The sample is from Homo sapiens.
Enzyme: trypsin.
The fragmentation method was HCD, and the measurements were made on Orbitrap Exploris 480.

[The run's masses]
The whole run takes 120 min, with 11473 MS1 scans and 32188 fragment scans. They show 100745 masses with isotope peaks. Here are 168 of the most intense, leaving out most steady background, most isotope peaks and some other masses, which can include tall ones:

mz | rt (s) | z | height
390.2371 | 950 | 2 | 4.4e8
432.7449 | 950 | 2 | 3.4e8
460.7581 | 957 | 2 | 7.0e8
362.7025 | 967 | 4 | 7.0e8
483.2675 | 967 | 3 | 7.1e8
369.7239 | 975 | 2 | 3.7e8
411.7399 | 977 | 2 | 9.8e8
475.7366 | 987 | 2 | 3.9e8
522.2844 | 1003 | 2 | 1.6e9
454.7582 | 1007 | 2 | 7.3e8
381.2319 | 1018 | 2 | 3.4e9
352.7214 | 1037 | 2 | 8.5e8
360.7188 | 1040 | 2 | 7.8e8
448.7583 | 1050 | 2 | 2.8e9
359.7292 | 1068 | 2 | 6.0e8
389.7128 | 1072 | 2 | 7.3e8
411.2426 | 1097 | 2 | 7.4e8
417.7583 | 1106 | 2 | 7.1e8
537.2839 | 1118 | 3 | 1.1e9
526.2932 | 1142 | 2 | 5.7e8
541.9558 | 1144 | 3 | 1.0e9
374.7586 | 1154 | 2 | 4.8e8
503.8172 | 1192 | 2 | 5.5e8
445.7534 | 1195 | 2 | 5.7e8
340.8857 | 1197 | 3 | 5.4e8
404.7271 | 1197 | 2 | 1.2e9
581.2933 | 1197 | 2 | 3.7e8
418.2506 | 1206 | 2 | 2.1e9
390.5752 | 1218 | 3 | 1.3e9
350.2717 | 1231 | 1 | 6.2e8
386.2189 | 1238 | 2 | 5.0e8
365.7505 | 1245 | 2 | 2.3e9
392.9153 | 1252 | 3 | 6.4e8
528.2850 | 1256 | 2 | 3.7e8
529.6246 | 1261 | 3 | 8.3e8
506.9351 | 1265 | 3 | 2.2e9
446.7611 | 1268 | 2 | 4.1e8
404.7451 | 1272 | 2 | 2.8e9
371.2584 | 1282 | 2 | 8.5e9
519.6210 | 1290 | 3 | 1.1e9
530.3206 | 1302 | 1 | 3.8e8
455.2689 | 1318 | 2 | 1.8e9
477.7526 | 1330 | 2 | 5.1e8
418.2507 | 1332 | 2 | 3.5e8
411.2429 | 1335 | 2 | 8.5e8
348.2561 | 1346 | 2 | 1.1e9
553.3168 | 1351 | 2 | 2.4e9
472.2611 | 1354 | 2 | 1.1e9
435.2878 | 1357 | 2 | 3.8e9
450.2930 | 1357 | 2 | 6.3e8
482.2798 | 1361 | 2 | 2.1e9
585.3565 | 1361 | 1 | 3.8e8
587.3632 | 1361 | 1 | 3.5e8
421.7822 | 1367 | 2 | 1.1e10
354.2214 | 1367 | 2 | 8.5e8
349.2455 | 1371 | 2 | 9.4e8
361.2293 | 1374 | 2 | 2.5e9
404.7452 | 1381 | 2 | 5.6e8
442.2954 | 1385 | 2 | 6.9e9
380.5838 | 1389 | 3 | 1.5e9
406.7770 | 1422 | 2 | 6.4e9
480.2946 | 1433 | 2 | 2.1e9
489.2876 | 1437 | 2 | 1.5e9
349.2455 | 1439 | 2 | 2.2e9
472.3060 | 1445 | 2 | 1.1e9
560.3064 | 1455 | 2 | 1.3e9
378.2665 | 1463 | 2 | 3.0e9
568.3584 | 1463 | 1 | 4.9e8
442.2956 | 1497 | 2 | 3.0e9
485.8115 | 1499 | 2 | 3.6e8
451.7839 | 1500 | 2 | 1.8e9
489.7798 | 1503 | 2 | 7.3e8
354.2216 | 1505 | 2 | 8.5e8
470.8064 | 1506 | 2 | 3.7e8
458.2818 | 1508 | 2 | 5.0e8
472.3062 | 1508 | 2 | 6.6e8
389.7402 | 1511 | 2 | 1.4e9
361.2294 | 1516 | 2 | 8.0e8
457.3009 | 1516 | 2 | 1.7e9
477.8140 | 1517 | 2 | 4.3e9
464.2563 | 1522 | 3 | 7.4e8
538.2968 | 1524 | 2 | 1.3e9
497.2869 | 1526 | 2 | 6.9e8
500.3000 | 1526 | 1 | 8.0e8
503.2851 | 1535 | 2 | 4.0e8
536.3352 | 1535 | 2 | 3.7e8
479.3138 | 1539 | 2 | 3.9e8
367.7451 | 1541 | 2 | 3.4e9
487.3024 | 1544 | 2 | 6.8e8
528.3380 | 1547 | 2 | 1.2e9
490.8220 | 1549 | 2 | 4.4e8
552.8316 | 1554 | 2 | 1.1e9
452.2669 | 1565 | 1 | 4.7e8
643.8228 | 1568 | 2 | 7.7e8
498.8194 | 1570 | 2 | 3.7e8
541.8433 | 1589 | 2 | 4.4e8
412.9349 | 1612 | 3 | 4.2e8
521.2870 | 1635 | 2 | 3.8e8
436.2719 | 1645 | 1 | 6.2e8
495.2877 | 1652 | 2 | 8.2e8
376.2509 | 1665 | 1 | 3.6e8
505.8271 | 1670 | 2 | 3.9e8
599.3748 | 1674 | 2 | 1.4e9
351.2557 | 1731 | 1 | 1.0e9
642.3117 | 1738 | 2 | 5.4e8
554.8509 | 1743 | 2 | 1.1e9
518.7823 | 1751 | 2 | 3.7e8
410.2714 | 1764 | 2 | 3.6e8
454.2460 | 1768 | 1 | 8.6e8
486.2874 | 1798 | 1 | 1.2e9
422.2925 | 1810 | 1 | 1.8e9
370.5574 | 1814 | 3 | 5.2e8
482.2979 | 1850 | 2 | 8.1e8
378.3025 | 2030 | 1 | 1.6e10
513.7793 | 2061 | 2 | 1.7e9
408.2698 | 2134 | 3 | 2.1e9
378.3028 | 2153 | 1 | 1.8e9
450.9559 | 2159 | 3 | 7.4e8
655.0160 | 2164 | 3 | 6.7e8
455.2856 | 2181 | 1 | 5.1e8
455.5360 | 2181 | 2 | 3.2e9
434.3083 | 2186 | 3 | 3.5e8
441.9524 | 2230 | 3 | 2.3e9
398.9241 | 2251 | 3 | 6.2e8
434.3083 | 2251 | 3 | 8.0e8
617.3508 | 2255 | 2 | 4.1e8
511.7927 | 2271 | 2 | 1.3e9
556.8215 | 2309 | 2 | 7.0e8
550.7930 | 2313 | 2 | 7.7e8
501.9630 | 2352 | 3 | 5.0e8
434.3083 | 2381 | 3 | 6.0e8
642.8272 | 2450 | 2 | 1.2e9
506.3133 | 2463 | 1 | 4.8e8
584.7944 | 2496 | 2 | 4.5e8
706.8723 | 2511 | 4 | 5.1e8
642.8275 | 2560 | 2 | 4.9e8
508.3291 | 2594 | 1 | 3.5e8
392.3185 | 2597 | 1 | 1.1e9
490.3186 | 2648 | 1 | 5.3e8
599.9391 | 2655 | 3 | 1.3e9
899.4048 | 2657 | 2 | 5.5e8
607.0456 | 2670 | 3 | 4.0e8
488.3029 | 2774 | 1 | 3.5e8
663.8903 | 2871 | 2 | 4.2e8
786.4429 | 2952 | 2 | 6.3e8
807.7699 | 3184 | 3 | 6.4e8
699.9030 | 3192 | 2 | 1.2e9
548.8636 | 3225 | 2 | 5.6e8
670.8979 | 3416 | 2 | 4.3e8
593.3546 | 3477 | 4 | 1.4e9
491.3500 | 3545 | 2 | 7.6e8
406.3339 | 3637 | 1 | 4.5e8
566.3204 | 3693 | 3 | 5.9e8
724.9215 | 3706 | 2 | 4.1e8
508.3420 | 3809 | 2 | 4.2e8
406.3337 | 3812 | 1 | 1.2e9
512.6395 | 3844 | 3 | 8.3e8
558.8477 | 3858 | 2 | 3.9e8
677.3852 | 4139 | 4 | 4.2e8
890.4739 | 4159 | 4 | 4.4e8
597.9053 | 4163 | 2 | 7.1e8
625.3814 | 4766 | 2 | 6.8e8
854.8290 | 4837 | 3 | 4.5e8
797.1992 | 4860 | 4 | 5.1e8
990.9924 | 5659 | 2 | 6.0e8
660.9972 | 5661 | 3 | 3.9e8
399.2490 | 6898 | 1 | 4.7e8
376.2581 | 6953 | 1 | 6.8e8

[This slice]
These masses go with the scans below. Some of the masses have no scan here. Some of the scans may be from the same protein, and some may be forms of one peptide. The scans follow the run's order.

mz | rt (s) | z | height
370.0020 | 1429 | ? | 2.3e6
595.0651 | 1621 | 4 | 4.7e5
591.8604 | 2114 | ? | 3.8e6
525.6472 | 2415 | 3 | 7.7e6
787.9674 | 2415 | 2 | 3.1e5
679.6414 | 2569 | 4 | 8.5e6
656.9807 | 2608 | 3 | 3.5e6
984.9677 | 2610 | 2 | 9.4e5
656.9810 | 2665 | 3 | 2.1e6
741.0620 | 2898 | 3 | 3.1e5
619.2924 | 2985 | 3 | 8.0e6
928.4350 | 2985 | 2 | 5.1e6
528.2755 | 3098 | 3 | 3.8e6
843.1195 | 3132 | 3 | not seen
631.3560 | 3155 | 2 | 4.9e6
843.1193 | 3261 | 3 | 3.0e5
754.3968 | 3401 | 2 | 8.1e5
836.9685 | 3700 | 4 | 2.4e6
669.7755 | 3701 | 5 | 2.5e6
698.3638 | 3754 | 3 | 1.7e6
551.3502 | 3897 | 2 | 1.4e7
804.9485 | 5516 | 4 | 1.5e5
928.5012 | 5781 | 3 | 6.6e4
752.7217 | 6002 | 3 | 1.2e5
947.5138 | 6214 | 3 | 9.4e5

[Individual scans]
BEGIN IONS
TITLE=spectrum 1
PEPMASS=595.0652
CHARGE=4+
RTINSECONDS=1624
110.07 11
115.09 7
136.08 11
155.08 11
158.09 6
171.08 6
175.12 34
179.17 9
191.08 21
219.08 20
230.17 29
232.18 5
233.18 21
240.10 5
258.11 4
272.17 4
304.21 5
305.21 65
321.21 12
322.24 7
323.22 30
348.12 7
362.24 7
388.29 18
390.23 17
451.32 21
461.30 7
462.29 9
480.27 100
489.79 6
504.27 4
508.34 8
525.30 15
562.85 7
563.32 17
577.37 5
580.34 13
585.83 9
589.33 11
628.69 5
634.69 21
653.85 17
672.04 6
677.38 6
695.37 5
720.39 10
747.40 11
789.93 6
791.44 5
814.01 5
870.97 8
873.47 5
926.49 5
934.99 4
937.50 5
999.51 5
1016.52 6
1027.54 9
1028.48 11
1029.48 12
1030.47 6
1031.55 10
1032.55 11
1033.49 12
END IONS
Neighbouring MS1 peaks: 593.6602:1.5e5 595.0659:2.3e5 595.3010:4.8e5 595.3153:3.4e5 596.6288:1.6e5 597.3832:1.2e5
Peak identities:
| m/z | ion |
|---|---|
| 175.12 | y1 +R |
| 489.79 | y6++ |
| 525.30 | y7++ +A |
| 589.33 | y8++ +Q |
| 653.85 | y9++ +E |
| 580.34 | y10+++ +K(+304.21) |
| 634.69 | y11+++ +Y |
| 677.38 | y12+++ +Q |
| 720.39 | y13+++ +E |
| 219.08 | b2 +M(+15.99)A |
| 348.12 | b3 +E |
| 158.09 | y1-NH3 |
| 155.08 | b2-CH4SO |
| 191.08 | a2 |
| 136.08 | immonium Y |
| 305.21 | whole tag |
Proposed peptides:
1) M(+15.99)AEQYK(+304.21)EQAEK(+304.21)GNAR	confident
Source protein: Myosin-11 (MYH11, P35749)

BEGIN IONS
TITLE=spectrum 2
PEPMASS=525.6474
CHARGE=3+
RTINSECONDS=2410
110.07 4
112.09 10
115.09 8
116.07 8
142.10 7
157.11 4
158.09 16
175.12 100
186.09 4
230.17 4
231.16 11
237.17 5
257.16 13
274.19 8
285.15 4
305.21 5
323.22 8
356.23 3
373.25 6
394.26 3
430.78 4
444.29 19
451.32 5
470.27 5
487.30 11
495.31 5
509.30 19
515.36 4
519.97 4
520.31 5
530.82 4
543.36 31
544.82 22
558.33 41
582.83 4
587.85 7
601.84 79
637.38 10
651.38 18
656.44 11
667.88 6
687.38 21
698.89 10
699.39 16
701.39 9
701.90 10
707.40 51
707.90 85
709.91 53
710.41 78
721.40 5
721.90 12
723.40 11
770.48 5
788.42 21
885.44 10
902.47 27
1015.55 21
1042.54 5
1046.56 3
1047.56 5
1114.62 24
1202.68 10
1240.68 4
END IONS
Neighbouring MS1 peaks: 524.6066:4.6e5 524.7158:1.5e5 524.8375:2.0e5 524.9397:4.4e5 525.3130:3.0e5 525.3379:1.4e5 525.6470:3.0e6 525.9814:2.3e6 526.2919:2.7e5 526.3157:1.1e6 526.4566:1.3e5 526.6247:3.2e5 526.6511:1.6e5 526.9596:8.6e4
Peak identities:
| m/z | ion |
|---|---|
| 175.12 | y1 +R |
| 274.19 | y2 +V |
| 373.25 | y3 +V |
| 487.30 | y4 +N |
| 558.33 | y5 +A |
| 687.38 | y6 +E |
| 788.42 | y7 +T |
| 902.47 | y8 +N |
| 1015.55 | y9 +L |
| 1114.62 | y10 +V |
| 231.16 | b1++ +(+304.21)-R |
| 394.26 | b4++ +VLN |
| 509.30 | b6++ +TE |
| 544.82 | b7++ +A |
| 1202.68 | b8 +N |
| 601.84 | b8++ |
| 651.38 | b9++ +V |
| 157.11 | y1-H2O |
| 158.09 | y1-NH3 |
| 257.16 | y2-NH3 |
| 356.23 | y3-NH3 |
| 470.27 | y4-NH3 |
| 885.44 | y8-NH3 |
| 543.36 | b2-NH3 |
| 656.44 | b3-NH3 |
| 770.48 | b4-NH3 |
| 519.97 | prec-NH3+++ |
| 186.09 | internal AN |
| 285.15 | internal ANV |
| 112.09 | immonium R-NH3 |
| 305.21 | whole tag |
| 520.31 | prec-NH3+++ M+1 |
Proposed peptides:
1) (+304.21)-RVLNTEANVVR	confident
Source protein: Sulfhydryl oxidase 1 (QSOX1, O00391)

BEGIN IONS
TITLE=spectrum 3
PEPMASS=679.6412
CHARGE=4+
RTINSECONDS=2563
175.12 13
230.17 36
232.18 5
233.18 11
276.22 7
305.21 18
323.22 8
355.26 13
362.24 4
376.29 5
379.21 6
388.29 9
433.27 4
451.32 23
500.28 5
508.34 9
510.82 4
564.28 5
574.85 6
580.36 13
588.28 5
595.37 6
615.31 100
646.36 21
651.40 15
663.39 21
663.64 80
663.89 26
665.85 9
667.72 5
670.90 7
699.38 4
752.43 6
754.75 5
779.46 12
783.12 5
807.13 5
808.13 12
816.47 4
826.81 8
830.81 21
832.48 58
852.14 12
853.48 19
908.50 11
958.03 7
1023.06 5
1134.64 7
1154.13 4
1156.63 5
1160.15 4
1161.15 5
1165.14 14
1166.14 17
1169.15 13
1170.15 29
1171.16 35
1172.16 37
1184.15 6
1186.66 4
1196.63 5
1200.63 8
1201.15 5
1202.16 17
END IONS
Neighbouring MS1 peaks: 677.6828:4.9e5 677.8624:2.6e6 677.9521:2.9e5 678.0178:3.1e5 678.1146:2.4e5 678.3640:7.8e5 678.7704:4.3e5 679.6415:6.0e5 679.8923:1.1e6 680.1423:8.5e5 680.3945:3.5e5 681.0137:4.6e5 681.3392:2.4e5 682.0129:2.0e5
Peak identities:
| m/z | ion |
|---|---|
| 451.32 | y1 +K(+304.21) |
| 580.36 | y2 +E |
| 651.40 | y3 +A |
| 779.46 | y4 +Q |
| 908.50 | y5 +E |
| 670.90 | y6++ +K(+304.21) |
| 752.43 | y7++ +Y |
| 816.47 | y8++ +Q |
| 646.36 | b8+++ |
| 663.64 | prec-CH4SO++++ |
| 305.21 | whole tag |
| 663.89 | prec-CH4SO++++ M+1 |
Proposed peptides:
1) (+304.21)-K(+304.21)M(+15.99)AEQYK(+304.21)EQAEK(+304.21)	fairly confident
Source protein: Myosin-11 (MYH11, P35749)

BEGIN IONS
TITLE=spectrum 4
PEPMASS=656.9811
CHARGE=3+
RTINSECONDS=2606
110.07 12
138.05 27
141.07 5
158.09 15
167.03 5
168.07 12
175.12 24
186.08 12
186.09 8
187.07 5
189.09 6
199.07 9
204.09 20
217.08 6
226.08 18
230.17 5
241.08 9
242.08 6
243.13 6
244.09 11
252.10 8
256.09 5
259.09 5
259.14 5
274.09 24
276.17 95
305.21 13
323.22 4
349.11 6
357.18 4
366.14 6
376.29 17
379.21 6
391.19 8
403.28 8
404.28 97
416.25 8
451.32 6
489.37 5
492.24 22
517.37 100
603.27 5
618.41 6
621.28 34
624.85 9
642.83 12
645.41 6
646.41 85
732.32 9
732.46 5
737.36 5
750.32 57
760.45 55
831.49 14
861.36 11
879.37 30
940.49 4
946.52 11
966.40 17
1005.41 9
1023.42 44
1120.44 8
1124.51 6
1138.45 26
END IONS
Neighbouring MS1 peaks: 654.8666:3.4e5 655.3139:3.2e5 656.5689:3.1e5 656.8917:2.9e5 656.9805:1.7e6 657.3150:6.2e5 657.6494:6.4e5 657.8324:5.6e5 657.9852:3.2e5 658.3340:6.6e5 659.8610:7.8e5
Peak identities:
| m/z | ion |
|---|---|
| 175.12 | y1 +R |
| 276.17 | y2 +T |
| 391.19 | y3 +D |
| 492.24 | y4 +T |
| 621.28 | y5 +E |
| 750.32 | y6 +E |
| 879.37 | y7 +E |
| 966.40 | y8 +S |
| 1023.42 | y9 +G |
| 1138.45 | y10 +D |
| 404.28 | b1 +(+304.21)-V |
| 517.37 | b2 +I |
| 646.41 | b3 +E |
| 760.45 | b4 +N |
| 831.49 | b5 +A |
| 946.52 | b6 +D |
| 158.09 | y1-NH3 |
| 259.14 | y2-NH3 |
| 603.27 | y5-H2O |
| 732.32 | y6-H2O |
| 861.36 | y7-H2O |
| 1005.41 | y9-H2O |
| 1120.44 | y10-H2O |
| 376.29 | a1 |
| 489.37 | a2 |
| 618.41 | a3 |
| 732.46 | a4 |
| 186.09 | internal NA |
| 187.07 | internal AD |
| 189.09 | internal SE-CO |
| 199.07 | internal SE-H2O |
| 217.08 | internal SE |
| 226.08 | internal EN-H2O |
| 241.08 | internal EE-H2O |
| 243.13 | internal IE |
| 244.09 | internal EN |
| 259.09 | internal EE |
| 357.18 | internal IEN |
| 305.21 | whole tag |
Proposed peptides:
1) (+304.21)-VIENADGSEEETDTR	confident
Source protein: Myosin-11 (MYH11, P35749)

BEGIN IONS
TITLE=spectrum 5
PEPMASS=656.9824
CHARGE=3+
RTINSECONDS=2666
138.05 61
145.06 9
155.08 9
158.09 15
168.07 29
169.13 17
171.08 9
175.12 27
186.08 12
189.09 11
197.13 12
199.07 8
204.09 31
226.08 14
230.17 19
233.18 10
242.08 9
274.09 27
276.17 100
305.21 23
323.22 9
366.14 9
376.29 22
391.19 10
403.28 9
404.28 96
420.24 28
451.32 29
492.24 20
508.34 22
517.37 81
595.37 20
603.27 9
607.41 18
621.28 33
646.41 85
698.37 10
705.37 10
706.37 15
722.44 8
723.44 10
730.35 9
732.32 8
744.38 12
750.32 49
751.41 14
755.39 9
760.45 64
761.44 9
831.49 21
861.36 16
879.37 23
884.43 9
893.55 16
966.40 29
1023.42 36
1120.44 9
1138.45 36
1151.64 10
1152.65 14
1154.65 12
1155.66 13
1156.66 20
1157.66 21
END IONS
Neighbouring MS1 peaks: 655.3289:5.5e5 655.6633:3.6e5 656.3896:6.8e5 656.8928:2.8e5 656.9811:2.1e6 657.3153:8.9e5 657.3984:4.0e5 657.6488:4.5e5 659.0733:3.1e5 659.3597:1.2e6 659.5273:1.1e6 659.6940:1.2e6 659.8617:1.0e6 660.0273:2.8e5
Same precursor as scan 4. Recurring here: that scan's y3, y4, y5, y6, y7, y8, y9 and y10.
Peak identities:
| m/z | ion |
|---|---|
| 175.12 | y1 +R |
| 276.17 | y2 +T |
| 391.19 | y3 +D |
| 492.24 | y4 +T |
| 621.28 | y5 +E |
| 750.32 | y6 +E |
| 879.37 | y7 +E |
| 966.40 | y8 +S |
| 1023.42 | y9 +G |
| 1138.45 | y10 +D |
| 404.28 | b1 +(+304.21)-V |
| 517.37 | b2 +I |
| 646.41 | b3 +E |
| 760.45 | b4 +N |
| 831.49 | b5 +A |
| 158.09 | y1-NH3 |
| 603.27 | y5-H2O |
| 732.32 | y6-H2O |
| 861.36 | y7-H2O |
| 1120.44 | y10-H2O |
| 376.29 | a1 |
| 145.06 | internal GS |
| 305.21 | whole tag |
Proposed peptides:
1) (+304.21)-VIENADGSEEETDTR	confident
Source protein: Myosin-11 (MYH11, P35749)

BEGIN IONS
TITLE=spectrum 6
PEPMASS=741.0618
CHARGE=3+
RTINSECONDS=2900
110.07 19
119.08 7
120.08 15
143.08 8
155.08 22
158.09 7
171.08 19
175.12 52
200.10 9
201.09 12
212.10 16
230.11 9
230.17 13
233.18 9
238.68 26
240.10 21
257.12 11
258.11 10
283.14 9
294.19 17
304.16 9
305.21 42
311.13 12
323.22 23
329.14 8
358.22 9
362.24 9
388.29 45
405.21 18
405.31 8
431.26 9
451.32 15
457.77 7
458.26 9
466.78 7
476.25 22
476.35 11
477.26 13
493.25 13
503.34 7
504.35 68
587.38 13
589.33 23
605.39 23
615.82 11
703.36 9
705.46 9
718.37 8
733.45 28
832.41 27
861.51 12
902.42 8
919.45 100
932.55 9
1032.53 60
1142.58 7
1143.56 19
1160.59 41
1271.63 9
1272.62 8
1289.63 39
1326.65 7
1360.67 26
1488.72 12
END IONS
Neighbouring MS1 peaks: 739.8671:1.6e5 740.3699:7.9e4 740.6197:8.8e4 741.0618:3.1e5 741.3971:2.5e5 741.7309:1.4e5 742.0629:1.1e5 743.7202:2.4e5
Peak identities:
| m/z | ion |
|---|---|
| 175.12 | y1 +R |
| 304.16 | y2 +E |
| 405.21 | y3 +T |
| 476.25 | y4 +A |
| 589.33 | y5 +L |
| 718.37 | y6 +E |
| 832.41 | y7 +N |
| 919.45 | y8 +S |
| 1032.53 | y9 +L |
| 1160.59 | y10 +Q |
| 1289.63 | y11 +E |
| 1360.67 | y12 +A |
| 1488.72 | y13 +Q |
| 504.35 | b2 +K(+304.21)A |
| 605.39 | b3 +T |
| 733.45 | b4 +Q |
| 861.51 | b5 +Q |
| 431.26 | b5++ |
| 932.55 | b6 +A |
| 466.78 | b6++ |
| 158.09 | y1-NH3 |
| 230.11 | y4-NH3++ |
| 902.42 | y8-NH3 |
| 1142.58 | y10-H2O |
| 1143.56 | y10-NH3 |
| 1271.63 | y11-H2O |
| 1272.62 | y11-NH3 |
| 587.38 | b3-H2O |
| 294.19 | b3-H2O++ |
| 358.22 | b4-H2O++ |
| 457.77 | b6-H2O++ |
| 458.26 | b6-NH3++ |
| 405.31 | a1 |
| 476.35 | a2 |
| 705.46 | a4 |
| 200.10 | internal QA |
| 201.09 | internal AE |
| 240.10 | internal EQ-H2O |
| 257.12 | internal QQ |
| 258.11 | internal EQ |
| 311.13 | internal QAE-H2O |
| 329.14 | internal QAE |
| 305.21 | whole tag |
Proposed peptides:
1) K(+304.21)ATQQAEQLSNELATER	fairly confident
2) (+304.21)-KATQQAEQLSNELATER	doubtful
The fragments leave the site open.
Source protein: Myosin-11 (MYH11, P35749)

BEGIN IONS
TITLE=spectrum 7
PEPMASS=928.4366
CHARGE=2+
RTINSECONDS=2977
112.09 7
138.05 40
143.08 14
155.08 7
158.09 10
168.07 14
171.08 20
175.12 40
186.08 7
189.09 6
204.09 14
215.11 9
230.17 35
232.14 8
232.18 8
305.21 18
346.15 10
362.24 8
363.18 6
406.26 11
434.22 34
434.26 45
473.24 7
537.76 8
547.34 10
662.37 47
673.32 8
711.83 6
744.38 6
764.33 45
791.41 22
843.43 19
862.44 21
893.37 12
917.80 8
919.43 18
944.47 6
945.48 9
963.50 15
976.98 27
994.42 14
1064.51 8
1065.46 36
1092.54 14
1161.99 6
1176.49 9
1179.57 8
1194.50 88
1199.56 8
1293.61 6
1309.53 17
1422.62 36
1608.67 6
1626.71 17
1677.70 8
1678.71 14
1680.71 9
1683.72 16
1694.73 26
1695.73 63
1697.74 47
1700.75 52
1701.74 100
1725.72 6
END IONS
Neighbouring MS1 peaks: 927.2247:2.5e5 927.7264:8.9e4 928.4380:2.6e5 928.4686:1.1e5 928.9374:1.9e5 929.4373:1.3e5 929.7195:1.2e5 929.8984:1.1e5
Peak identities:
| m/z | ion |
|---|---|
| 175.12 | y1 +R |
| 232.14 | y2 +G |
| 363.18 | y3 +M |
| 434.22 | y4 +A |
| 764.33 | y7 +SNE |
| 893.37 | y8 +E |
| 994.42 | y9 +T |
| 1065.46 | y10 +A |
| 1194.50 | y11 +E |
| 1309.53 | y12 +D |
| 1422.62 | y13 +L |
| 434.26 | b1 +(+304.21)-E |
| 547.34 | b2 +L |
| 662.37 | b3 +D |
| 791.41 | b4 +E |
| 862.44 | b5 +A |
| 963.50 | b6 +T |
| 1092.54 | b7 +E |
| 1179.57 | b8 +S |
| 1293.61 | b9 +N |
| 158.09 | y1-NH3 |
| 215.11 | y2-NH3 |
| 346.15 | y3-NH3 |
| 1176.49 | y11-H2O |
| 945.48 | b6-H2O |
| 406.26 | a1 |
| 919.43 | prec-H2O++ |
| 112.09 | immonium R-NH3 |
| 305.21 | whole tag |
Proposed peptides:
1) (+304.21)-ELDEATESNEAMGR	confident
Source protein: Myosin-11 (MYH11, P35749)

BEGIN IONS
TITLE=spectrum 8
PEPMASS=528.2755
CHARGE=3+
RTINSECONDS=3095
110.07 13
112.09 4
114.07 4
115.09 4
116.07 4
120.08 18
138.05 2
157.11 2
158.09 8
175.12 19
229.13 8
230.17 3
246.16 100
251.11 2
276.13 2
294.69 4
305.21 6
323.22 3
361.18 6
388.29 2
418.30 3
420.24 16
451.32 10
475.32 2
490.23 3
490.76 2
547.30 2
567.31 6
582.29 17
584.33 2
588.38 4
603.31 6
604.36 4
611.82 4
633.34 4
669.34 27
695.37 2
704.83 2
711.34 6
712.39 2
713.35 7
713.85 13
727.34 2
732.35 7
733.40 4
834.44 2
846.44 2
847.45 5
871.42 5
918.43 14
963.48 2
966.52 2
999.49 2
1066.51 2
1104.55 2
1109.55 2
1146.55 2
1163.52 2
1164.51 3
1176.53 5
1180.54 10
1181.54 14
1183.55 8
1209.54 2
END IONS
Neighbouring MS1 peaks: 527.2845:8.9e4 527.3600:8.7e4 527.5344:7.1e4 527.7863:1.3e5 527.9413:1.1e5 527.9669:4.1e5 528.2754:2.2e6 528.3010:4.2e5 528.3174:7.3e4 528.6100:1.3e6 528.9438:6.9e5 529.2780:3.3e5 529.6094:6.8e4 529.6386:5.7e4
Peak identities:
| m/z | ion |
|---|---|
| 175.12 | y1 +R |
| 246.16 | y2 +A |
| 361.18 | y3 +D |
| 490.23 | y4 +E |
| 603.31 | y5 +L |
| 732.35 | y6 +E |
| 582.29 | y9++ +FQR |
| 420.24 | b1 +(+304.21)-D |
| 567.31 | b2 +F |
| 695.37 | b3 +Q |
| 490.76 | b5++ +RE |
| 547.30 | b6++ +L |
| 611.82 | b7++ +E |
| 669.34 | b8++ +D |
| 157.11 | y1-H2O |
| 158.09 | y1-NH3 |
| 229.13 | y2-NH3 |
| 871.42 | y7-NH3 |
| 999.49 | y8-NH3 |
| 1146.55 | y9-NH3 |
| 834.44 | b4-NH3 |
| 963.48 | b5-NH3 |
| 276.13 | internal FQ |
| 112.09 | immonium R-NH3 |
| 120.08 | immonium F |
| 305.21 | whole tag |
Proposed peptides:
1) (+304.21)-DFQRELEDAR	confident
Source protein: Myosin-11 (MYH11, P35749)

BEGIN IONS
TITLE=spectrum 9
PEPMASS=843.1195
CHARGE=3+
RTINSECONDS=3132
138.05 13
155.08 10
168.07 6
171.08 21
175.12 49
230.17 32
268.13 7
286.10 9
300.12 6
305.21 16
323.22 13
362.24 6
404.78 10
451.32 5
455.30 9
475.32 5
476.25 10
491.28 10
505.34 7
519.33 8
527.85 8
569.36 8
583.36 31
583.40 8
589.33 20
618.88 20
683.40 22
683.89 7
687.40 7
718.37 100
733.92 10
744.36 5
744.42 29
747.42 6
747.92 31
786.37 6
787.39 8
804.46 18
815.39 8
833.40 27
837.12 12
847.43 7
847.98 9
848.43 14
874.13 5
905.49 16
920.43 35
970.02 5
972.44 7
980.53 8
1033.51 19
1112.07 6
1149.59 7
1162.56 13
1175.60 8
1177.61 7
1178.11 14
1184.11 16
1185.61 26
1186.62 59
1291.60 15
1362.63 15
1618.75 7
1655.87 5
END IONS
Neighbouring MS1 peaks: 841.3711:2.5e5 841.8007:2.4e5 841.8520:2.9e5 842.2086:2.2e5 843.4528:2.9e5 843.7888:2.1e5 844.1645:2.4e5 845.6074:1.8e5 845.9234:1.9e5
Against scan 6, the neutral mass is about 306.17 Da heavier. Shared peaks include scan 6's y1, y4, y5 and y6.
Peak identities:
| m/z | ion |
|---|---|
| 175.12 | y1 +R |
| 476.25 | y4 +ATE |
| 589.33 | y5 +L |
| 718.37 | y6 +E |
| 833.40 | y7 +N(+0.98) |
| 920.43 | y8 +S |
| 1033.51 | y9 +L |
| 1162.56 | y10 +Q(+0.98) |
| 1291.60 | y11 +E |
| 1362.63 | y12 +A |
| 1618.75 | y14 +QQ |
| 404.78 | b2++ +(+304.21)-K(+304.21)A |
| 455.30 | b3++ +T |
| 519.33 | b4++ +Q |
| 583.36 | b5++ +Q |
| 618.88 | b6++ +A |
| 683.40 | b7++ +E |
| 747.92 | b8++ +Q(+0.98) |
| 804.46 | b9++ +L |
| 847.98 | b10++ +S |
| 905.49 | b11++ +N(+0.98) |
| 970.02 | b12++ +E |
| 815.39 | y7-H2O |
| 837.12 | prec-H2O+++ |
| 305.21 | whole tag |
Proposed peptides:
1) (+304.21)-K(+304.21)ATQQAEQ(+0.98)LSN(+0.98)ELATER	confident
Source protein: Myosin-11 (MYH11, P35749)

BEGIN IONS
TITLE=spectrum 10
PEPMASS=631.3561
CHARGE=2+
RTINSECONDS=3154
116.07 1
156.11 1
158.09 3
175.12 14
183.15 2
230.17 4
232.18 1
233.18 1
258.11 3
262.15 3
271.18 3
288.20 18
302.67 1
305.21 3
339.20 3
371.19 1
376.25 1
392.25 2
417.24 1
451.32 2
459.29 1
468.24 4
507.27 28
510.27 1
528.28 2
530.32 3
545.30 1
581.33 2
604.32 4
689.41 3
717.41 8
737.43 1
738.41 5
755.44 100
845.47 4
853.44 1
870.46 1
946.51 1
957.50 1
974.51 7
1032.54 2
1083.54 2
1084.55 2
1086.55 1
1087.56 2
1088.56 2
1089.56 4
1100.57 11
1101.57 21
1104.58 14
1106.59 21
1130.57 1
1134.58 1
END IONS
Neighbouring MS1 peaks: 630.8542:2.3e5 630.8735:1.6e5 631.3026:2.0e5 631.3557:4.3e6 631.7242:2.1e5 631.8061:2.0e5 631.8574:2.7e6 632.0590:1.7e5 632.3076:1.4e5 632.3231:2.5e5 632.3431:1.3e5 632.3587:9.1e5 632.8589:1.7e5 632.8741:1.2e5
Peak identities:
| m/z | ion |
|---|---|
| 175.12 | y1 +R |
| 288.20 | y2 +I |
| 417.24 | y3 +E |
| 545.30 | y4 +Q |
| 755.44 | y6 +PI |
| 870.46 | y7 +D |
| 392.25 | b1 +(+304.21)-S |
| 507.27 | b2 +D |
| 604.32 | b3 +P |
| 717.41 | b4 +I |
| 845.47 | b5 +Q |
| 974.51 | b6 +E |
| 158.09 | y1-NH3 |
| 271.18 | y2-NH3 |
| 528.28 | y4-NH3 |
| 737.43 | y6-H2O |
| 738.41 | y6-NH3 |
| 853.44 | y7-NH3 |
| 689.41 | a4 |
| 946.51 | a6 |
| 258.11 | internal QE |
| 339.20 | internal PIQ |
| 371.19 | internal IQE |
| 468.24 | internal PIQE |
| 581.33 | internal PIQEI |
| 305.21 | whole tag |
Proposed peptides:
1) (+304.21)-SDPIQEIR	confident
Source protein: Endoplasmic reticulum resident protein 44 (ERP44, Q9BS26)

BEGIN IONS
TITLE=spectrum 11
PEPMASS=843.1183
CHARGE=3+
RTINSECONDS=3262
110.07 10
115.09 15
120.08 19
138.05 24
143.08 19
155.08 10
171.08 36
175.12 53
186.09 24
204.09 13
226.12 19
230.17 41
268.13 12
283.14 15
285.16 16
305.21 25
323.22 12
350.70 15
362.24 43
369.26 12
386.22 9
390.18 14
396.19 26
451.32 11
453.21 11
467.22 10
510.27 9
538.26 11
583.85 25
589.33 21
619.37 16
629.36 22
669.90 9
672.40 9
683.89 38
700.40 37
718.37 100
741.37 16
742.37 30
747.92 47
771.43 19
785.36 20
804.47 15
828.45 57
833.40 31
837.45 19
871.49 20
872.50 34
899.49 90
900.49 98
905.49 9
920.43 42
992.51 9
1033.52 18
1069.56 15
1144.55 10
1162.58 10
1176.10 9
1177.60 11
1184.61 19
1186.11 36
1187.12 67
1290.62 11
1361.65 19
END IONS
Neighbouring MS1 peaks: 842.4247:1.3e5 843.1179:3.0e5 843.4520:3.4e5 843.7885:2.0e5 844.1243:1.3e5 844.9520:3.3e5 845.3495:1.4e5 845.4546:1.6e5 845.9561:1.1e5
Same precursor as scan 9, but 2 min later. A modification may sit on another residue here, which would move the fragments between the two sites. Shared peaks include scan 9's b9++, b11++, y1, y5, y6, y7, y8 and y9.
Peak identities:
| m/z | ion |
|---|---|
| 175.12 | y1 +R |
| 589.33 | y5 |
| 718.37 | y6 +E |
| 833.40 | y7 +N(+0.98) |
| 920.43 | y8 +S |
| 1033.52 | y9 +L |
| 1290.62 | y11 +EQ |
| 1361.65 | y12 +A |
| 369.26 | b1++ +(+304.21)-K(+304.21) |
| 583.85 | b5++ |
| 619.37 | b6++ +A |
| 683.89 | b7++ +E |
| 747.92 | b8++ +Q |
| 804.47 | b9++ +L |
| 905.49 | b11++ +SN(+0.98) |
| 1144.55 | y10-NH3 |
| 837.45 | prec-NH3+++ |
| 305.21 | whole tag |
Proposed peptides:
1) (+304.21)-K(+304.21)ATQQ(+0.98)AEQLSN(+0.98)ELATER	tentative
2) (+304.21)-K(+304.21)ATQ(+0.98)QAEQLSN(+0.98)ELATER	tentative
The fragments leave the site open.
Source protein: Myosin-11 (MYH11, P35749)

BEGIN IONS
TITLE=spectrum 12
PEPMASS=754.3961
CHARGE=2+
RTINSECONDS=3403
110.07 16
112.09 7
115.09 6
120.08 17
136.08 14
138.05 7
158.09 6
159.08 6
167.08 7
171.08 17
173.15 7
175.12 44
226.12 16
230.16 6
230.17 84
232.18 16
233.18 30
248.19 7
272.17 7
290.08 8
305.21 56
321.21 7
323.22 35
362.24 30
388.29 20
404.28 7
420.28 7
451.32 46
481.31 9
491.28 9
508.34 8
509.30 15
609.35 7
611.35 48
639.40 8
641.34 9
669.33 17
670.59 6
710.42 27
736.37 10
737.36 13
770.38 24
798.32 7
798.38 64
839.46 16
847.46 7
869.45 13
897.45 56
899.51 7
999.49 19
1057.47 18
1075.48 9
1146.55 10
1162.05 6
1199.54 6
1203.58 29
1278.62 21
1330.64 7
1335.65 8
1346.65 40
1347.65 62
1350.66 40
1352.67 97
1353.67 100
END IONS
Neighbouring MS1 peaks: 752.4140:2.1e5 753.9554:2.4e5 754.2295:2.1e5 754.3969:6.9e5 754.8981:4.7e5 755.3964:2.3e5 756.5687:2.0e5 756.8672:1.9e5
Peak identities:
| m/z | ion |
|---|---|
| 451.32 | y1 +K(+304.21) |
| 611.35 | y2 +C(+57.02) |
| 710.42 | y3 +V |
| 839.46 | y4 +E |
| 999.49 | y5 +C(+57.02) |
| 1146.55 | y6 +F |
| 362.24 | b1 +(+304.21)-G |
| 509.30 | b2 +F |
| 669.33 | b3 +C(+57.02) |
| 798.38 | b4 +E |
| 897.45 | b5 +V |
| 1057.47 | b6 +C(+57.02) |
| 481.31 | a2 |
| 641.34 | a3 |
| 770.38 | a4 |
| 869.45 | a5 |
| 120.08 | immonium F |
| 305.21 | whole tag |
Proposed peptides:
1) (+304.21)-GFC(+57.02)EVC(+57.02)K(+304.21)	confident
Source protein: Prosaposin (PSAP, P07602)

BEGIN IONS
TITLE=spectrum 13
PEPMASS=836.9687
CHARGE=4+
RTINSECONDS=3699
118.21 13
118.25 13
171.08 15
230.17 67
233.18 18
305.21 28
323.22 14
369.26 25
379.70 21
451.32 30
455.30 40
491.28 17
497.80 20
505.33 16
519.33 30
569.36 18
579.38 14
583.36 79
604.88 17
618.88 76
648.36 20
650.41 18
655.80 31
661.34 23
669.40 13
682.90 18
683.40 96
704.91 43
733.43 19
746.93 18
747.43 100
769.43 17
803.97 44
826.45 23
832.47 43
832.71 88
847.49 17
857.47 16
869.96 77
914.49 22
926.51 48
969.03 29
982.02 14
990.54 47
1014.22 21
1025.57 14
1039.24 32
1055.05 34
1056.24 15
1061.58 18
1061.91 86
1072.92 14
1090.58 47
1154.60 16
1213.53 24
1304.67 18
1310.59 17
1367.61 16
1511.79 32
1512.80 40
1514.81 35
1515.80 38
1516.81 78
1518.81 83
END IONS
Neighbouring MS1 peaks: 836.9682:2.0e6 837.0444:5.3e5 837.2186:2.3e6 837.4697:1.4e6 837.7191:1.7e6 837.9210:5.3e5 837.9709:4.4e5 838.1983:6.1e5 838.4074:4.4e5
Against scan 9, the neutral mass is about 817.51 Da heavier. Recurring here: that scan's b3++, b4++, b5++, b6++ and b7++.
Peak identities:
| m/z | ion |
|---|---|
| 451.32 | y1 +K(+304.21) |
| 579.38 | y2 +Q |
| 650.41 | y3 +A |
| 497.80 | y6++ +RST |
| 648.36 | y9++ +ATE |
| 704.91 | y10++ +L |
| 769.43 | y11++ +E |
| 826.45 | y12++ +N |
| 869.96 | y13++ +S |
| 926.51 | y14++ +L |
| 990.54 | y15++ +Q |
| 1055.05 | y16++ +E |
| 1090.58 | y17++ +A |
| 1154.60 | y18++ +Q |
| 1304.67 | y21++ +ATQ |
| 369.26 | b1++ +(+304.21)-K(+304.21) |
| 455.30 | b3++ +AT |
| 519.33 | b4++ +Q |
| 583.36 | b5++ +Q |
| 618.88 | b6++ +A |
| 683.40 | b7++ +E |
| 747.43 | b8++ +Q |
| 803.97 | b9++ +L |
| 847.49 | b10++ +S |
| 969.03 | b12++ +NE |
| 1025.57 | b13++ +L |
| 982.02 | y15-NH3++ |
| 832.47 | prec-H2O++++ |
| 832.71 | prec-NH3++++ |
| 305.21 | whole tag |
Proposed peptides:
1) (+304.21)-K(+304.21)ATQQAEQLSNELATERSTAQK(+304.21)	confident
Source protein: Myosin-11 (MYH11, P35749)

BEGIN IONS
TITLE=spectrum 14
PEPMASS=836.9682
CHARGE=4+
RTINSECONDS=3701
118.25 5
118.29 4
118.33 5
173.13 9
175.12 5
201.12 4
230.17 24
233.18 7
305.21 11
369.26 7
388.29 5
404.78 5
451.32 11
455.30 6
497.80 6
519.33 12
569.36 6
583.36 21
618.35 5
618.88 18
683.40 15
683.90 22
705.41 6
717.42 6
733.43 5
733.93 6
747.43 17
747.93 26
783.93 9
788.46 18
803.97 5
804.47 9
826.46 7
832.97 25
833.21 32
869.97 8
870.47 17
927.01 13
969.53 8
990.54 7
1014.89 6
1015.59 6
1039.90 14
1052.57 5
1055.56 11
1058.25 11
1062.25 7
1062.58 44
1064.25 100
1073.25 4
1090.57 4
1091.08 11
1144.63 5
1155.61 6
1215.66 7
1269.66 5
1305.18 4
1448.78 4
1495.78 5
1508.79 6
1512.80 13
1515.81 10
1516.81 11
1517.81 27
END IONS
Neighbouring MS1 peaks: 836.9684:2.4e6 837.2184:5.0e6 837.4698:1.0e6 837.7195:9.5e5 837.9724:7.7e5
Same precursor as scan 13 and at about the same time. Shared peaks include that scan's b7++, b8++, b9++, y1, y6++, y13++, y15++ and y17++.
Peak identities:
| m/z | ion |
|---|---|
| 451.32 | y1 +K(+304.21) |
| 497.80 | y6++ |
| 869.97 | y13++ |
| 990.54 | y15++ +QL |
| 1090.57 | y17++ +AE |
| 369.26 | b1++ +(+304.21)-K(+304.21) |
| 404.78 | b2++ +A |
| 455.30 | b3++ +T |
| 519.33 | b4++ +Q |
| 583.36 | b5++ +Q |
| 618.88 | b6++ +A |
| 683.40 | b7++ +E |
| 747.43 | b8++ +Q |
| 803.97 | b9++ +L |
| 1052.57 | b14-NH3++ |
| 305.21 | whole tag |
| 683.90 | b7++ M+1 |
| 747.93 | b8++ M+1 |
| 804.47 | b9++ M+1 |
Proposed peptides:
1) (+304.21)-K(+304.21)ATQQAEQLSNELATERSTAQK(+304.21)	confident
Source protein: Myosin-11 (MYH11, P35749)

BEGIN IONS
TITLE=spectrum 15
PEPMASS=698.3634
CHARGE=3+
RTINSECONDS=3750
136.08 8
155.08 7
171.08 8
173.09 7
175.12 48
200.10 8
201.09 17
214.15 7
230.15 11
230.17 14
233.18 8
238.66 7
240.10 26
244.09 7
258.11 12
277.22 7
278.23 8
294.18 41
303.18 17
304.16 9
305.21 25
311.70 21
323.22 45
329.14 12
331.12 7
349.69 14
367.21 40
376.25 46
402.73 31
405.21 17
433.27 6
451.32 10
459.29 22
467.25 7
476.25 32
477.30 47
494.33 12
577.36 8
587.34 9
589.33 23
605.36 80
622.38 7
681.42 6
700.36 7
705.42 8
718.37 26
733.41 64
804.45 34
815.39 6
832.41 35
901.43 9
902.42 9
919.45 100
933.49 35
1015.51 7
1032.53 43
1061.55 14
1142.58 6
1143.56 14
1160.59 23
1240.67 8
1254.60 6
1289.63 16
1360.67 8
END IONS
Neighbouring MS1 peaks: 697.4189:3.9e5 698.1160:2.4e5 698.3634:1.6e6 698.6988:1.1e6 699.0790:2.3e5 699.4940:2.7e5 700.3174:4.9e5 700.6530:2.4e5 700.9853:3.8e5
Relative to scan 6, the neutral mass is about 128.10 Da lighter. Recurring here: scan 6's y5, y6, y7, y8, y9, y10, y11 and y12. Moved by the same mass: that scan's b2 to 376.25 (b1 here), b3 to 477.30 (b2 here), b4 to 605.36 (b3 here), b5 to 733.41 (b4 here), b6 to 804.45 (b5 here).
Peak identities:
| m/z | ion |
|---|---|
| 175.12 | y1 +R |
| 304.16 | y2 +E |
| 405.21 | y3 +T |
| 476.25 | y4 +A |
| 589.33 | y5 +L |
| 718.37 | y6 +E |
| 832.41 | y7 +N |
| 919.45 | y8 +S |
| 1032.53 | y9 +L |
| 1160.59 | y10 +Q |
| 1289.63 | y11 +E |
| 1360.67 | y12 +A |
| 376.25 | b1 +(+304.21)-A |
| 477.30 | b2 +T |
| 605.36 | b3 +Q |
| 733.41 | b4 +Q |
| 804.45 | b5 +A |
| 933.49 | b6 +E |
| 1061.55 | b7 +Q |
| 700.36 | y6-H2O |
| 815.39 | y7-NH3 |
| 901.43 | y8-H2O |
| 902.42 | y8-NH3 |
| 1015.51 | y9-NH3 |
| 1142.58 | y10-H2O |
| 1143.56 | y10-NH3 |
| 459.29 | b2-H2O |
| 587.34 | b3-H2O |
| 577.36 | a3 |
| 705.42 | a4 |
| 155.08 | internal AT-H2O |
| 173.09 | internal AT |
| 200.10 | internal QA |
| 201.09 | internal AE |
| 240.10 | internal EQ-H2O |
| 244.09 | internal NE |
| 258.11 | internal EQ |
| 329.14 | internal QAE |
| 331.12 | internal SNE |
| 305.21 | whole tag |
Proposed peptides:
1) (+304.21)-ATQQAEQLSNELATER	confident
Source protein: Myosin-11 (MYH11, P35749)

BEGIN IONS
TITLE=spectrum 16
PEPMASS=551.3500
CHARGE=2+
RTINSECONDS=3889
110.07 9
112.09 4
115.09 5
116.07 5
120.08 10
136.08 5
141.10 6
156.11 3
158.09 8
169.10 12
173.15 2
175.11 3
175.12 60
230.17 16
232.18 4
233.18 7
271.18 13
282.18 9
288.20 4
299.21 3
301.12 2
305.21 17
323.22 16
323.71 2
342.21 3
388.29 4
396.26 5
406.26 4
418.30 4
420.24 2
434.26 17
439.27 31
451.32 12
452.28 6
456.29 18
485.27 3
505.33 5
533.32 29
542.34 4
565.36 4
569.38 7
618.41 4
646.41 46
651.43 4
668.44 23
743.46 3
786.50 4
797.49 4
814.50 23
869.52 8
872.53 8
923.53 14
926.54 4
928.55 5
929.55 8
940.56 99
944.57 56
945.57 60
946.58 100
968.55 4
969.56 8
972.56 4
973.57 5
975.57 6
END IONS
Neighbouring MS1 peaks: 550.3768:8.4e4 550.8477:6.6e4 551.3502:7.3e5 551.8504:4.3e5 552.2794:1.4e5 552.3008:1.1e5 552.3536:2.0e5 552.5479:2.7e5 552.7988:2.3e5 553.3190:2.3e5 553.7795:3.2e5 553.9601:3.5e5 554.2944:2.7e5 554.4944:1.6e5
Peak identities:
| m/z | ion |
|---|---|
| 175.12 | y1 +R |
| 288.20 | y2 +I |
| 456.29 | y4 +PA |
| 569.38 | y5 +L |
| 668.44 | y6 +V |
| 434.26 | b1 +(+304.21)-E |
| 533.32 | b2 +V |
| 646.41 | b3 +L |
| 743.46 | b4 +P |
| 814.50 | b5 +A |
| 158.09 | y1-NH3 |
| 271.18 | y2-NH3 |
| 342.21 | y3-NH3 |
| 439.27 | y4-NH3 |
| 406.26 | a1 |
| 505.33 | a2 |
| 618.41 | a3 |
| 786.50 | a5 |
| 542.34 | prec-H2O++ |
| 282.18 | internal LPA |
| 112.09 | immonium R-NH3 |
| 305.21 | whole tag |
Proposed peptides:
1) (+304.21)-EVLPAIR	confident
Source protein: Sulfhydryl oxidase 1 (QSOX1, O00391)

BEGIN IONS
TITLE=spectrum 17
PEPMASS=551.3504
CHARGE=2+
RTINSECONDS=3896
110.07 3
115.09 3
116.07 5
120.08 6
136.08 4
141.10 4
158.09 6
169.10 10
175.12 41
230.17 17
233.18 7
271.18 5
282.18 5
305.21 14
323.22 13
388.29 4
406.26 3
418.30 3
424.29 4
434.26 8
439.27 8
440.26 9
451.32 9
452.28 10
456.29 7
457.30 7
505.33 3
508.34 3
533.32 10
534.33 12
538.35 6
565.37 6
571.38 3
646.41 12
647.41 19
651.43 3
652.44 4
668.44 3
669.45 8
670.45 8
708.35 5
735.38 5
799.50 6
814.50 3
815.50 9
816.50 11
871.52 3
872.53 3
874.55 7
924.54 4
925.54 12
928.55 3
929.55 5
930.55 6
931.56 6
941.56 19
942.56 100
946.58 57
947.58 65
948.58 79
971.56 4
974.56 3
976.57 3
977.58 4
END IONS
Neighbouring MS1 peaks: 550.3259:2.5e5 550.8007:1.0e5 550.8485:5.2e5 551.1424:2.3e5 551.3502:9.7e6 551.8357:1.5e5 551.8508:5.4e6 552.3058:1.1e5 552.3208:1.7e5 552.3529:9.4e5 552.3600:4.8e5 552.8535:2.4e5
The same precursor as scan 16 and at about the same time. Recurring here: scan 16's b1, b2, b3, b5, y1, y4 and y6.
Peak identities:
| m/z | ion |
|---|---|
| 175.12 | y1 +R |
| 456.29 | y4 +PAI |
| 668.44 | y6 +VL |
| 434.26 | b1 +(+304.21)-E |
| 533.32 | b2 +V |
| 646.41 | b3 +L |
| 814.50 | b5 +PA |
| 158.09 | y1-NH3 |
| 271.18 | y2-NH3 |
| 439.27 | y4-NH3 |
| 406.26 | a1 |
| 505.33 | a2 |
| 305.21 | whole tag |
Proposed peptides:
1) (+304.21)-EVLPAIR	fairly confident
Source protein: Sulfhydryl oxidase 1 (QSOX1, O00391)

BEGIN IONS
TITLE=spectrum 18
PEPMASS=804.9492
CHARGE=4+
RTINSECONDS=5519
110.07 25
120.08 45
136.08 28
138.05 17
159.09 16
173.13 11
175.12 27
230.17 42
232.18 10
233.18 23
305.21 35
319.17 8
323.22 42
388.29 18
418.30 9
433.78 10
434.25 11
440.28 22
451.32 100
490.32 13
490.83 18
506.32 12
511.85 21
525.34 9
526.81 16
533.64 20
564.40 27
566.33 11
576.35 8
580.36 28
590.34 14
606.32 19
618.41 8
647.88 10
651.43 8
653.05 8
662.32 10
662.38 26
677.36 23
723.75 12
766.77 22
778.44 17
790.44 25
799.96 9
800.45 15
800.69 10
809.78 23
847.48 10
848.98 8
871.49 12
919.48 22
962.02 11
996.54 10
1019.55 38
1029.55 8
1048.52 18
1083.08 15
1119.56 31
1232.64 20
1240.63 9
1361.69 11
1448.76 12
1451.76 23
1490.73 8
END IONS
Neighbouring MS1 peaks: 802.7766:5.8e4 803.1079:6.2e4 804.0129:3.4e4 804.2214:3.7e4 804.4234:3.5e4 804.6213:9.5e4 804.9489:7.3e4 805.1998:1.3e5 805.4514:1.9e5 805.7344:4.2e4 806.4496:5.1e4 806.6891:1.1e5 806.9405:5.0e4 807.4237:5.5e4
Peak identities:
| m/z | ion |
|---|---|
| 175.12 | y1 +R |
| 319.17 | y3 +SG |
| 606.32 | y6 +SSL |
| 677.36 | y7 +A |
| 790.44 | y8 +L |
| 919.48 | y9 +E |
| 1048.52 | y10 +E |
| 1119.56 | y11 +A |
| 1232.64 | y12 +L |
| 1361.69 | y13 +E |
| 1490.73 | y14 +E |
| 962.02 | y15++ +K(+304.21) |
| 1083.08 | y17++ +LE |
| 1240.63 | y20++ +Q(+0.98)AD |
| 433.78 | b2++ +(+304.21)-K(+304.21)Q(+0.98) |
| 526.81 | b4++ +AD |
| 647.88 | b6++ +LE |
| 576.35 | b7+++ +K(+304.21) |
| 662.38 | b9+++ +EE |
| 723.75 | b11+++ +LA |
| 766.77 | b12+++ +E |
| 809.78 | b13+++ +E |
| 847.48 | b14+++ +L |
| 800.69 | prec-NH3++++ |
| 305.21 | whole tag |
Proposed peptides:
1) (+304.21)-K(+304.21)Q(+0.98)ADLEK(+304.21)EELAEELASSLSGR	confident
Source protein: Myosin-11 (MYH11, P35749)

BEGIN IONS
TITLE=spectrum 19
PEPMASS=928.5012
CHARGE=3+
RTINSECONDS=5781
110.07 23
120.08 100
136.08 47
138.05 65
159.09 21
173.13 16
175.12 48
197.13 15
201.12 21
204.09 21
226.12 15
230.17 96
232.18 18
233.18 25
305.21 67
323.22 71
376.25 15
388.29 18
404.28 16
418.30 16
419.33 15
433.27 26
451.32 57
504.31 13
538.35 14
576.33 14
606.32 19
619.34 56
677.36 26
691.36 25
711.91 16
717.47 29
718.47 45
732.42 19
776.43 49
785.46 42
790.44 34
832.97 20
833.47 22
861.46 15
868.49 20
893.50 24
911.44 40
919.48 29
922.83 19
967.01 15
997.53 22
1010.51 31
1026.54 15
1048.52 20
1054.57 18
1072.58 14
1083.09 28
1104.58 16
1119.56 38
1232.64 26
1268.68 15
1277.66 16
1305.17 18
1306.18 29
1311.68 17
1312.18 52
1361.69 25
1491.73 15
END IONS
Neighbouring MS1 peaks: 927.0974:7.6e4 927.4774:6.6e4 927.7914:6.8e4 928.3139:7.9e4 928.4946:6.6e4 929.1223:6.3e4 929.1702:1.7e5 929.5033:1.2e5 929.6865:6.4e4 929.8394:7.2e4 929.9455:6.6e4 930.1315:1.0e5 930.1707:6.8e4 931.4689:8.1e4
Compared with scan 18, the neutral mass is about 433.29 Da lighter. The peaks in common include that scan's y7, y8, y9, y10, y11, y12, y13 and y17++.
Peak identities:
| m/z | ion |
|---|---|
| 175.12 | y1 +R |
| 606.32 | y6 |
| 677.36 | y7 +A |
| 790.44 | y8 +L |
| 919.48 | y9 +E |
| 1048.52 | y10 +E |
| 1119.56 | y11 +A |
| 1232.64 | y12 +L |
| 1361.69 | y13 +E |
| 1026.54 | y16++ +EK(+304.21)E |
| 1083.09 | y17++ +L |
| 433.27 | b1 +(+304.21)-Q |
| 504.31 | b2 +A |
| 619.34 | b3 +D |
| 732.42 | b4 +L |
| 861.46 | b5 +E |
| 711.91 | b7++ +K(+304.21)E |
| 776.43 | b8++ +E |
| 832.97 | b9++ +L |
| 868.49 | b10++ +A |
| 997.53 | b12++ +EE |
| 833.47 | a5 |
| 922.83 | prec-NH3+++ |
| 305.21 | whole tag |
Proposed peptides:
1) (+304.21)-QADLEK(+304.21)EELAEELASSLSGR	confident
Source protein: Myosin-11 (MYH11, P35749)

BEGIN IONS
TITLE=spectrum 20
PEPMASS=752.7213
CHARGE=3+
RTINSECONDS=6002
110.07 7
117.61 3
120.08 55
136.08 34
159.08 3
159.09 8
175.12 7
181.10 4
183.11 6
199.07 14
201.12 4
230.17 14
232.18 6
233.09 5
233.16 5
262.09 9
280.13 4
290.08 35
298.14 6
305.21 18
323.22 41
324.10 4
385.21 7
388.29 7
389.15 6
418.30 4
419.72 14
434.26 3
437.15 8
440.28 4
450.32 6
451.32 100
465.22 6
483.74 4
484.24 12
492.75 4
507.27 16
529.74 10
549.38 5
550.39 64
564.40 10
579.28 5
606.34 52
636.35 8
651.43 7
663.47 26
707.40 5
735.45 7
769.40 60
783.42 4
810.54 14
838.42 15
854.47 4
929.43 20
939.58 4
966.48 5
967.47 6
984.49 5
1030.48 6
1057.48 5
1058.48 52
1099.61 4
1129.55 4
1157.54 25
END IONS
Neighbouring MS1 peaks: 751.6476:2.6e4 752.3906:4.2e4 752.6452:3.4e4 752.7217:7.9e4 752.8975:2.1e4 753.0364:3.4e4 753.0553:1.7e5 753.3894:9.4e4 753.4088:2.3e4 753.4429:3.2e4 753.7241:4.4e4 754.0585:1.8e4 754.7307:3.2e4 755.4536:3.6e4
Peak identities:
| m/z | ion |
|---|---|
| 451.32 | y1 +K(+304.21) |
| 550.39 | y2 +V |
| 663.47 | y3 +L |
| 810.54 | y4 +F |
| 939.58 | y5 +E |
| 1099.61 | y6 +C(+57.02) |
| 507.27 | b2 +(+304.21)-SD |
| 606.34 | b3 +V |
| 769.40 | b4 +Y |
| 929.43 | b5 +C(+57.02) |
| 1058.48 | b6 +E |
| 1157.54 | b7 +V |
| 1030.48 | a6 |
| 1129.55 | a7 |
| 262.09 | internal C(+57.02)E-CO |
| 290.08 | internal C(+57.02)E |
| 324.10 | internal YC(+57.02) |
| 389.15 | internal C(+57.02)EV |
| 437.15 | internal C(+57.02)EF |
| 120.08 | immonium F |
| 136.08 | immonium Y |
| 305.21 | whole tag |
Proposed peptides:
1) (+304.21)-SDVYC(+57.02)EVC(+57.02)EFLVK(+304.21)	confident
Source protein: Prosaposin (PSAP, P07602)

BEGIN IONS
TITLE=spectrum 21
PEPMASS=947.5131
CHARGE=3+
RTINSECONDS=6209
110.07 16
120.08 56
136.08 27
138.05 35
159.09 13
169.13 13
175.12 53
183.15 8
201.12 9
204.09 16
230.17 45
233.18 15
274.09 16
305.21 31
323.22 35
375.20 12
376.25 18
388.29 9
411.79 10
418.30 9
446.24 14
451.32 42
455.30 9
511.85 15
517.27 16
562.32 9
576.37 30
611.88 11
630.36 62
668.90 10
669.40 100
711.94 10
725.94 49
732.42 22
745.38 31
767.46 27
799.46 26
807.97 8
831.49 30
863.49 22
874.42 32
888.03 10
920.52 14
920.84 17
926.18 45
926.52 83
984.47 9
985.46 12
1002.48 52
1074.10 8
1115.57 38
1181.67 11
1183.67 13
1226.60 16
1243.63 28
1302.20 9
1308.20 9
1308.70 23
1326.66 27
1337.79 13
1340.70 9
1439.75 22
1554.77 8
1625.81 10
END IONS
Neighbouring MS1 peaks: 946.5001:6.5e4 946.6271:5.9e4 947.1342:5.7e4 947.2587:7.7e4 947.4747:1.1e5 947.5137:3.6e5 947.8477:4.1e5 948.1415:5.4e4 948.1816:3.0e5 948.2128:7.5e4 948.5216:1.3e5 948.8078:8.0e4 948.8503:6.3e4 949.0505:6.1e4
Peak identities: none
Proposed peptides: not identified

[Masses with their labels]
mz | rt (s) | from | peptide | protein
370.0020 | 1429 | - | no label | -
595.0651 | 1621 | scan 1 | M(+15.99)AEQYK(+304.21)EQAEK(+304.21)GNAR | MYH11
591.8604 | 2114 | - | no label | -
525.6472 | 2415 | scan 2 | (+304.21)-RVLNTEANVVR | QSOX1
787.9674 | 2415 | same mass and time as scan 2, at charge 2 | (+304.21)-RVLNTEANVVR | QSOX1
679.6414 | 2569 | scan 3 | (+304.21)-K(+304.21)M(+15.99)AEQYK(+304.21)EQAEK(+304.21) | MYH11
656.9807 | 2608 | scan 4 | (+304.21)-VIENADGSEEETDTR | MYH11
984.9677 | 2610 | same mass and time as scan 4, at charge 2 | (+304.21)-VIENADGSEEETDTR | MYH11
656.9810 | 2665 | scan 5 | (+304.21)-VIENADGSEEETDTR | MYH11
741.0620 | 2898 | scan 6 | K(+304.21)ATQQAEQLSNELATER (site uncertain) | MYH11
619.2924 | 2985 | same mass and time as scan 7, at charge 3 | (+304.21)-ELDEATESNEAMGR | MYH11
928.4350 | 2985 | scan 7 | (+304.21)-ELDEATESNEAMGR | MYH11
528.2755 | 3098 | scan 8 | (+304.21)-DFQRELEDAR | MYH11
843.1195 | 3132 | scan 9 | (+304.21)-K(+304.21)ATQQAEQ(+0.98)LSN(+0.98)ELATER | MYH11
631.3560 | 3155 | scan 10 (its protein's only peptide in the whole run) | (+304.21)-SDPIQEIR | ERP44 (rests on one peptide)
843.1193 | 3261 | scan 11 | (+304.21)-K(+304.21)ATQQ(+0.98)AEQLSN(+0.98)ELATER (site uncertain) | MYH11
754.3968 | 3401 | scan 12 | (+304.21)-GFC(+57.02)EVC(+57.02)K(+304.21) | PSAP
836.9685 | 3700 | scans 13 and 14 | (+304.21)-K(+304.21)ATQQAEQLSNELATERSTAQK(+304.21) | MYH11
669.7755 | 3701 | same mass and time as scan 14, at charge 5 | (+304.21)-K(+304.21)ATQQAEQLSNELATERSTAQK(+304.21) | MYH11
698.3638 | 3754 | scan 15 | (+304.21)-ATQQAEQLSNELATER | MYH11
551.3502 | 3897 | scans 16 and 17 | (+304.21)-EVLPAIR | QSOX1
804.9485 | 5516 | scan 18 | (+304.21)-K(+304.21)Q(+0.98)ADLEK(+304.21)EELAEELASSLSGR | MYH11
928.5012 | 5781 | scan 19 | (+304.21)-QADLEK(+304.21)EELAEELASSLSGR | MYH11
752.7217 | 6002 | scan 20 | (+304.21)-SDVYC(+57.02)EVC(+57.02)EFLVK(+304.21) | PSAP
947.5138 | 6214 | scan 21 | no label | -

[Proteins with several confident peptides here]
- Scans 1, 3, 4, 5, 6, 7, 8, 9, 11, 13, 14, 15, 18 and 19: 10 peptides of Myosin-11 (MYH11, P35749). These scans cover residues 1656-1665, 1704-1724, 1761-1782, 1863-1878, 1906-1919 and 1947-1961 of its 1972 residues.
- Scans 2, 16 and 17: 2 peptides of Sulfhydryl oxidase 1 (QSOX1, O00391). These scans cover residues 217-227 and 434-440 of its 747 residues.
- Scans 12 and 20: 2 peptides of Prosaposin (PSAP, P07602). These scans cover residues 311-323 and 407-413 of its 524 residues.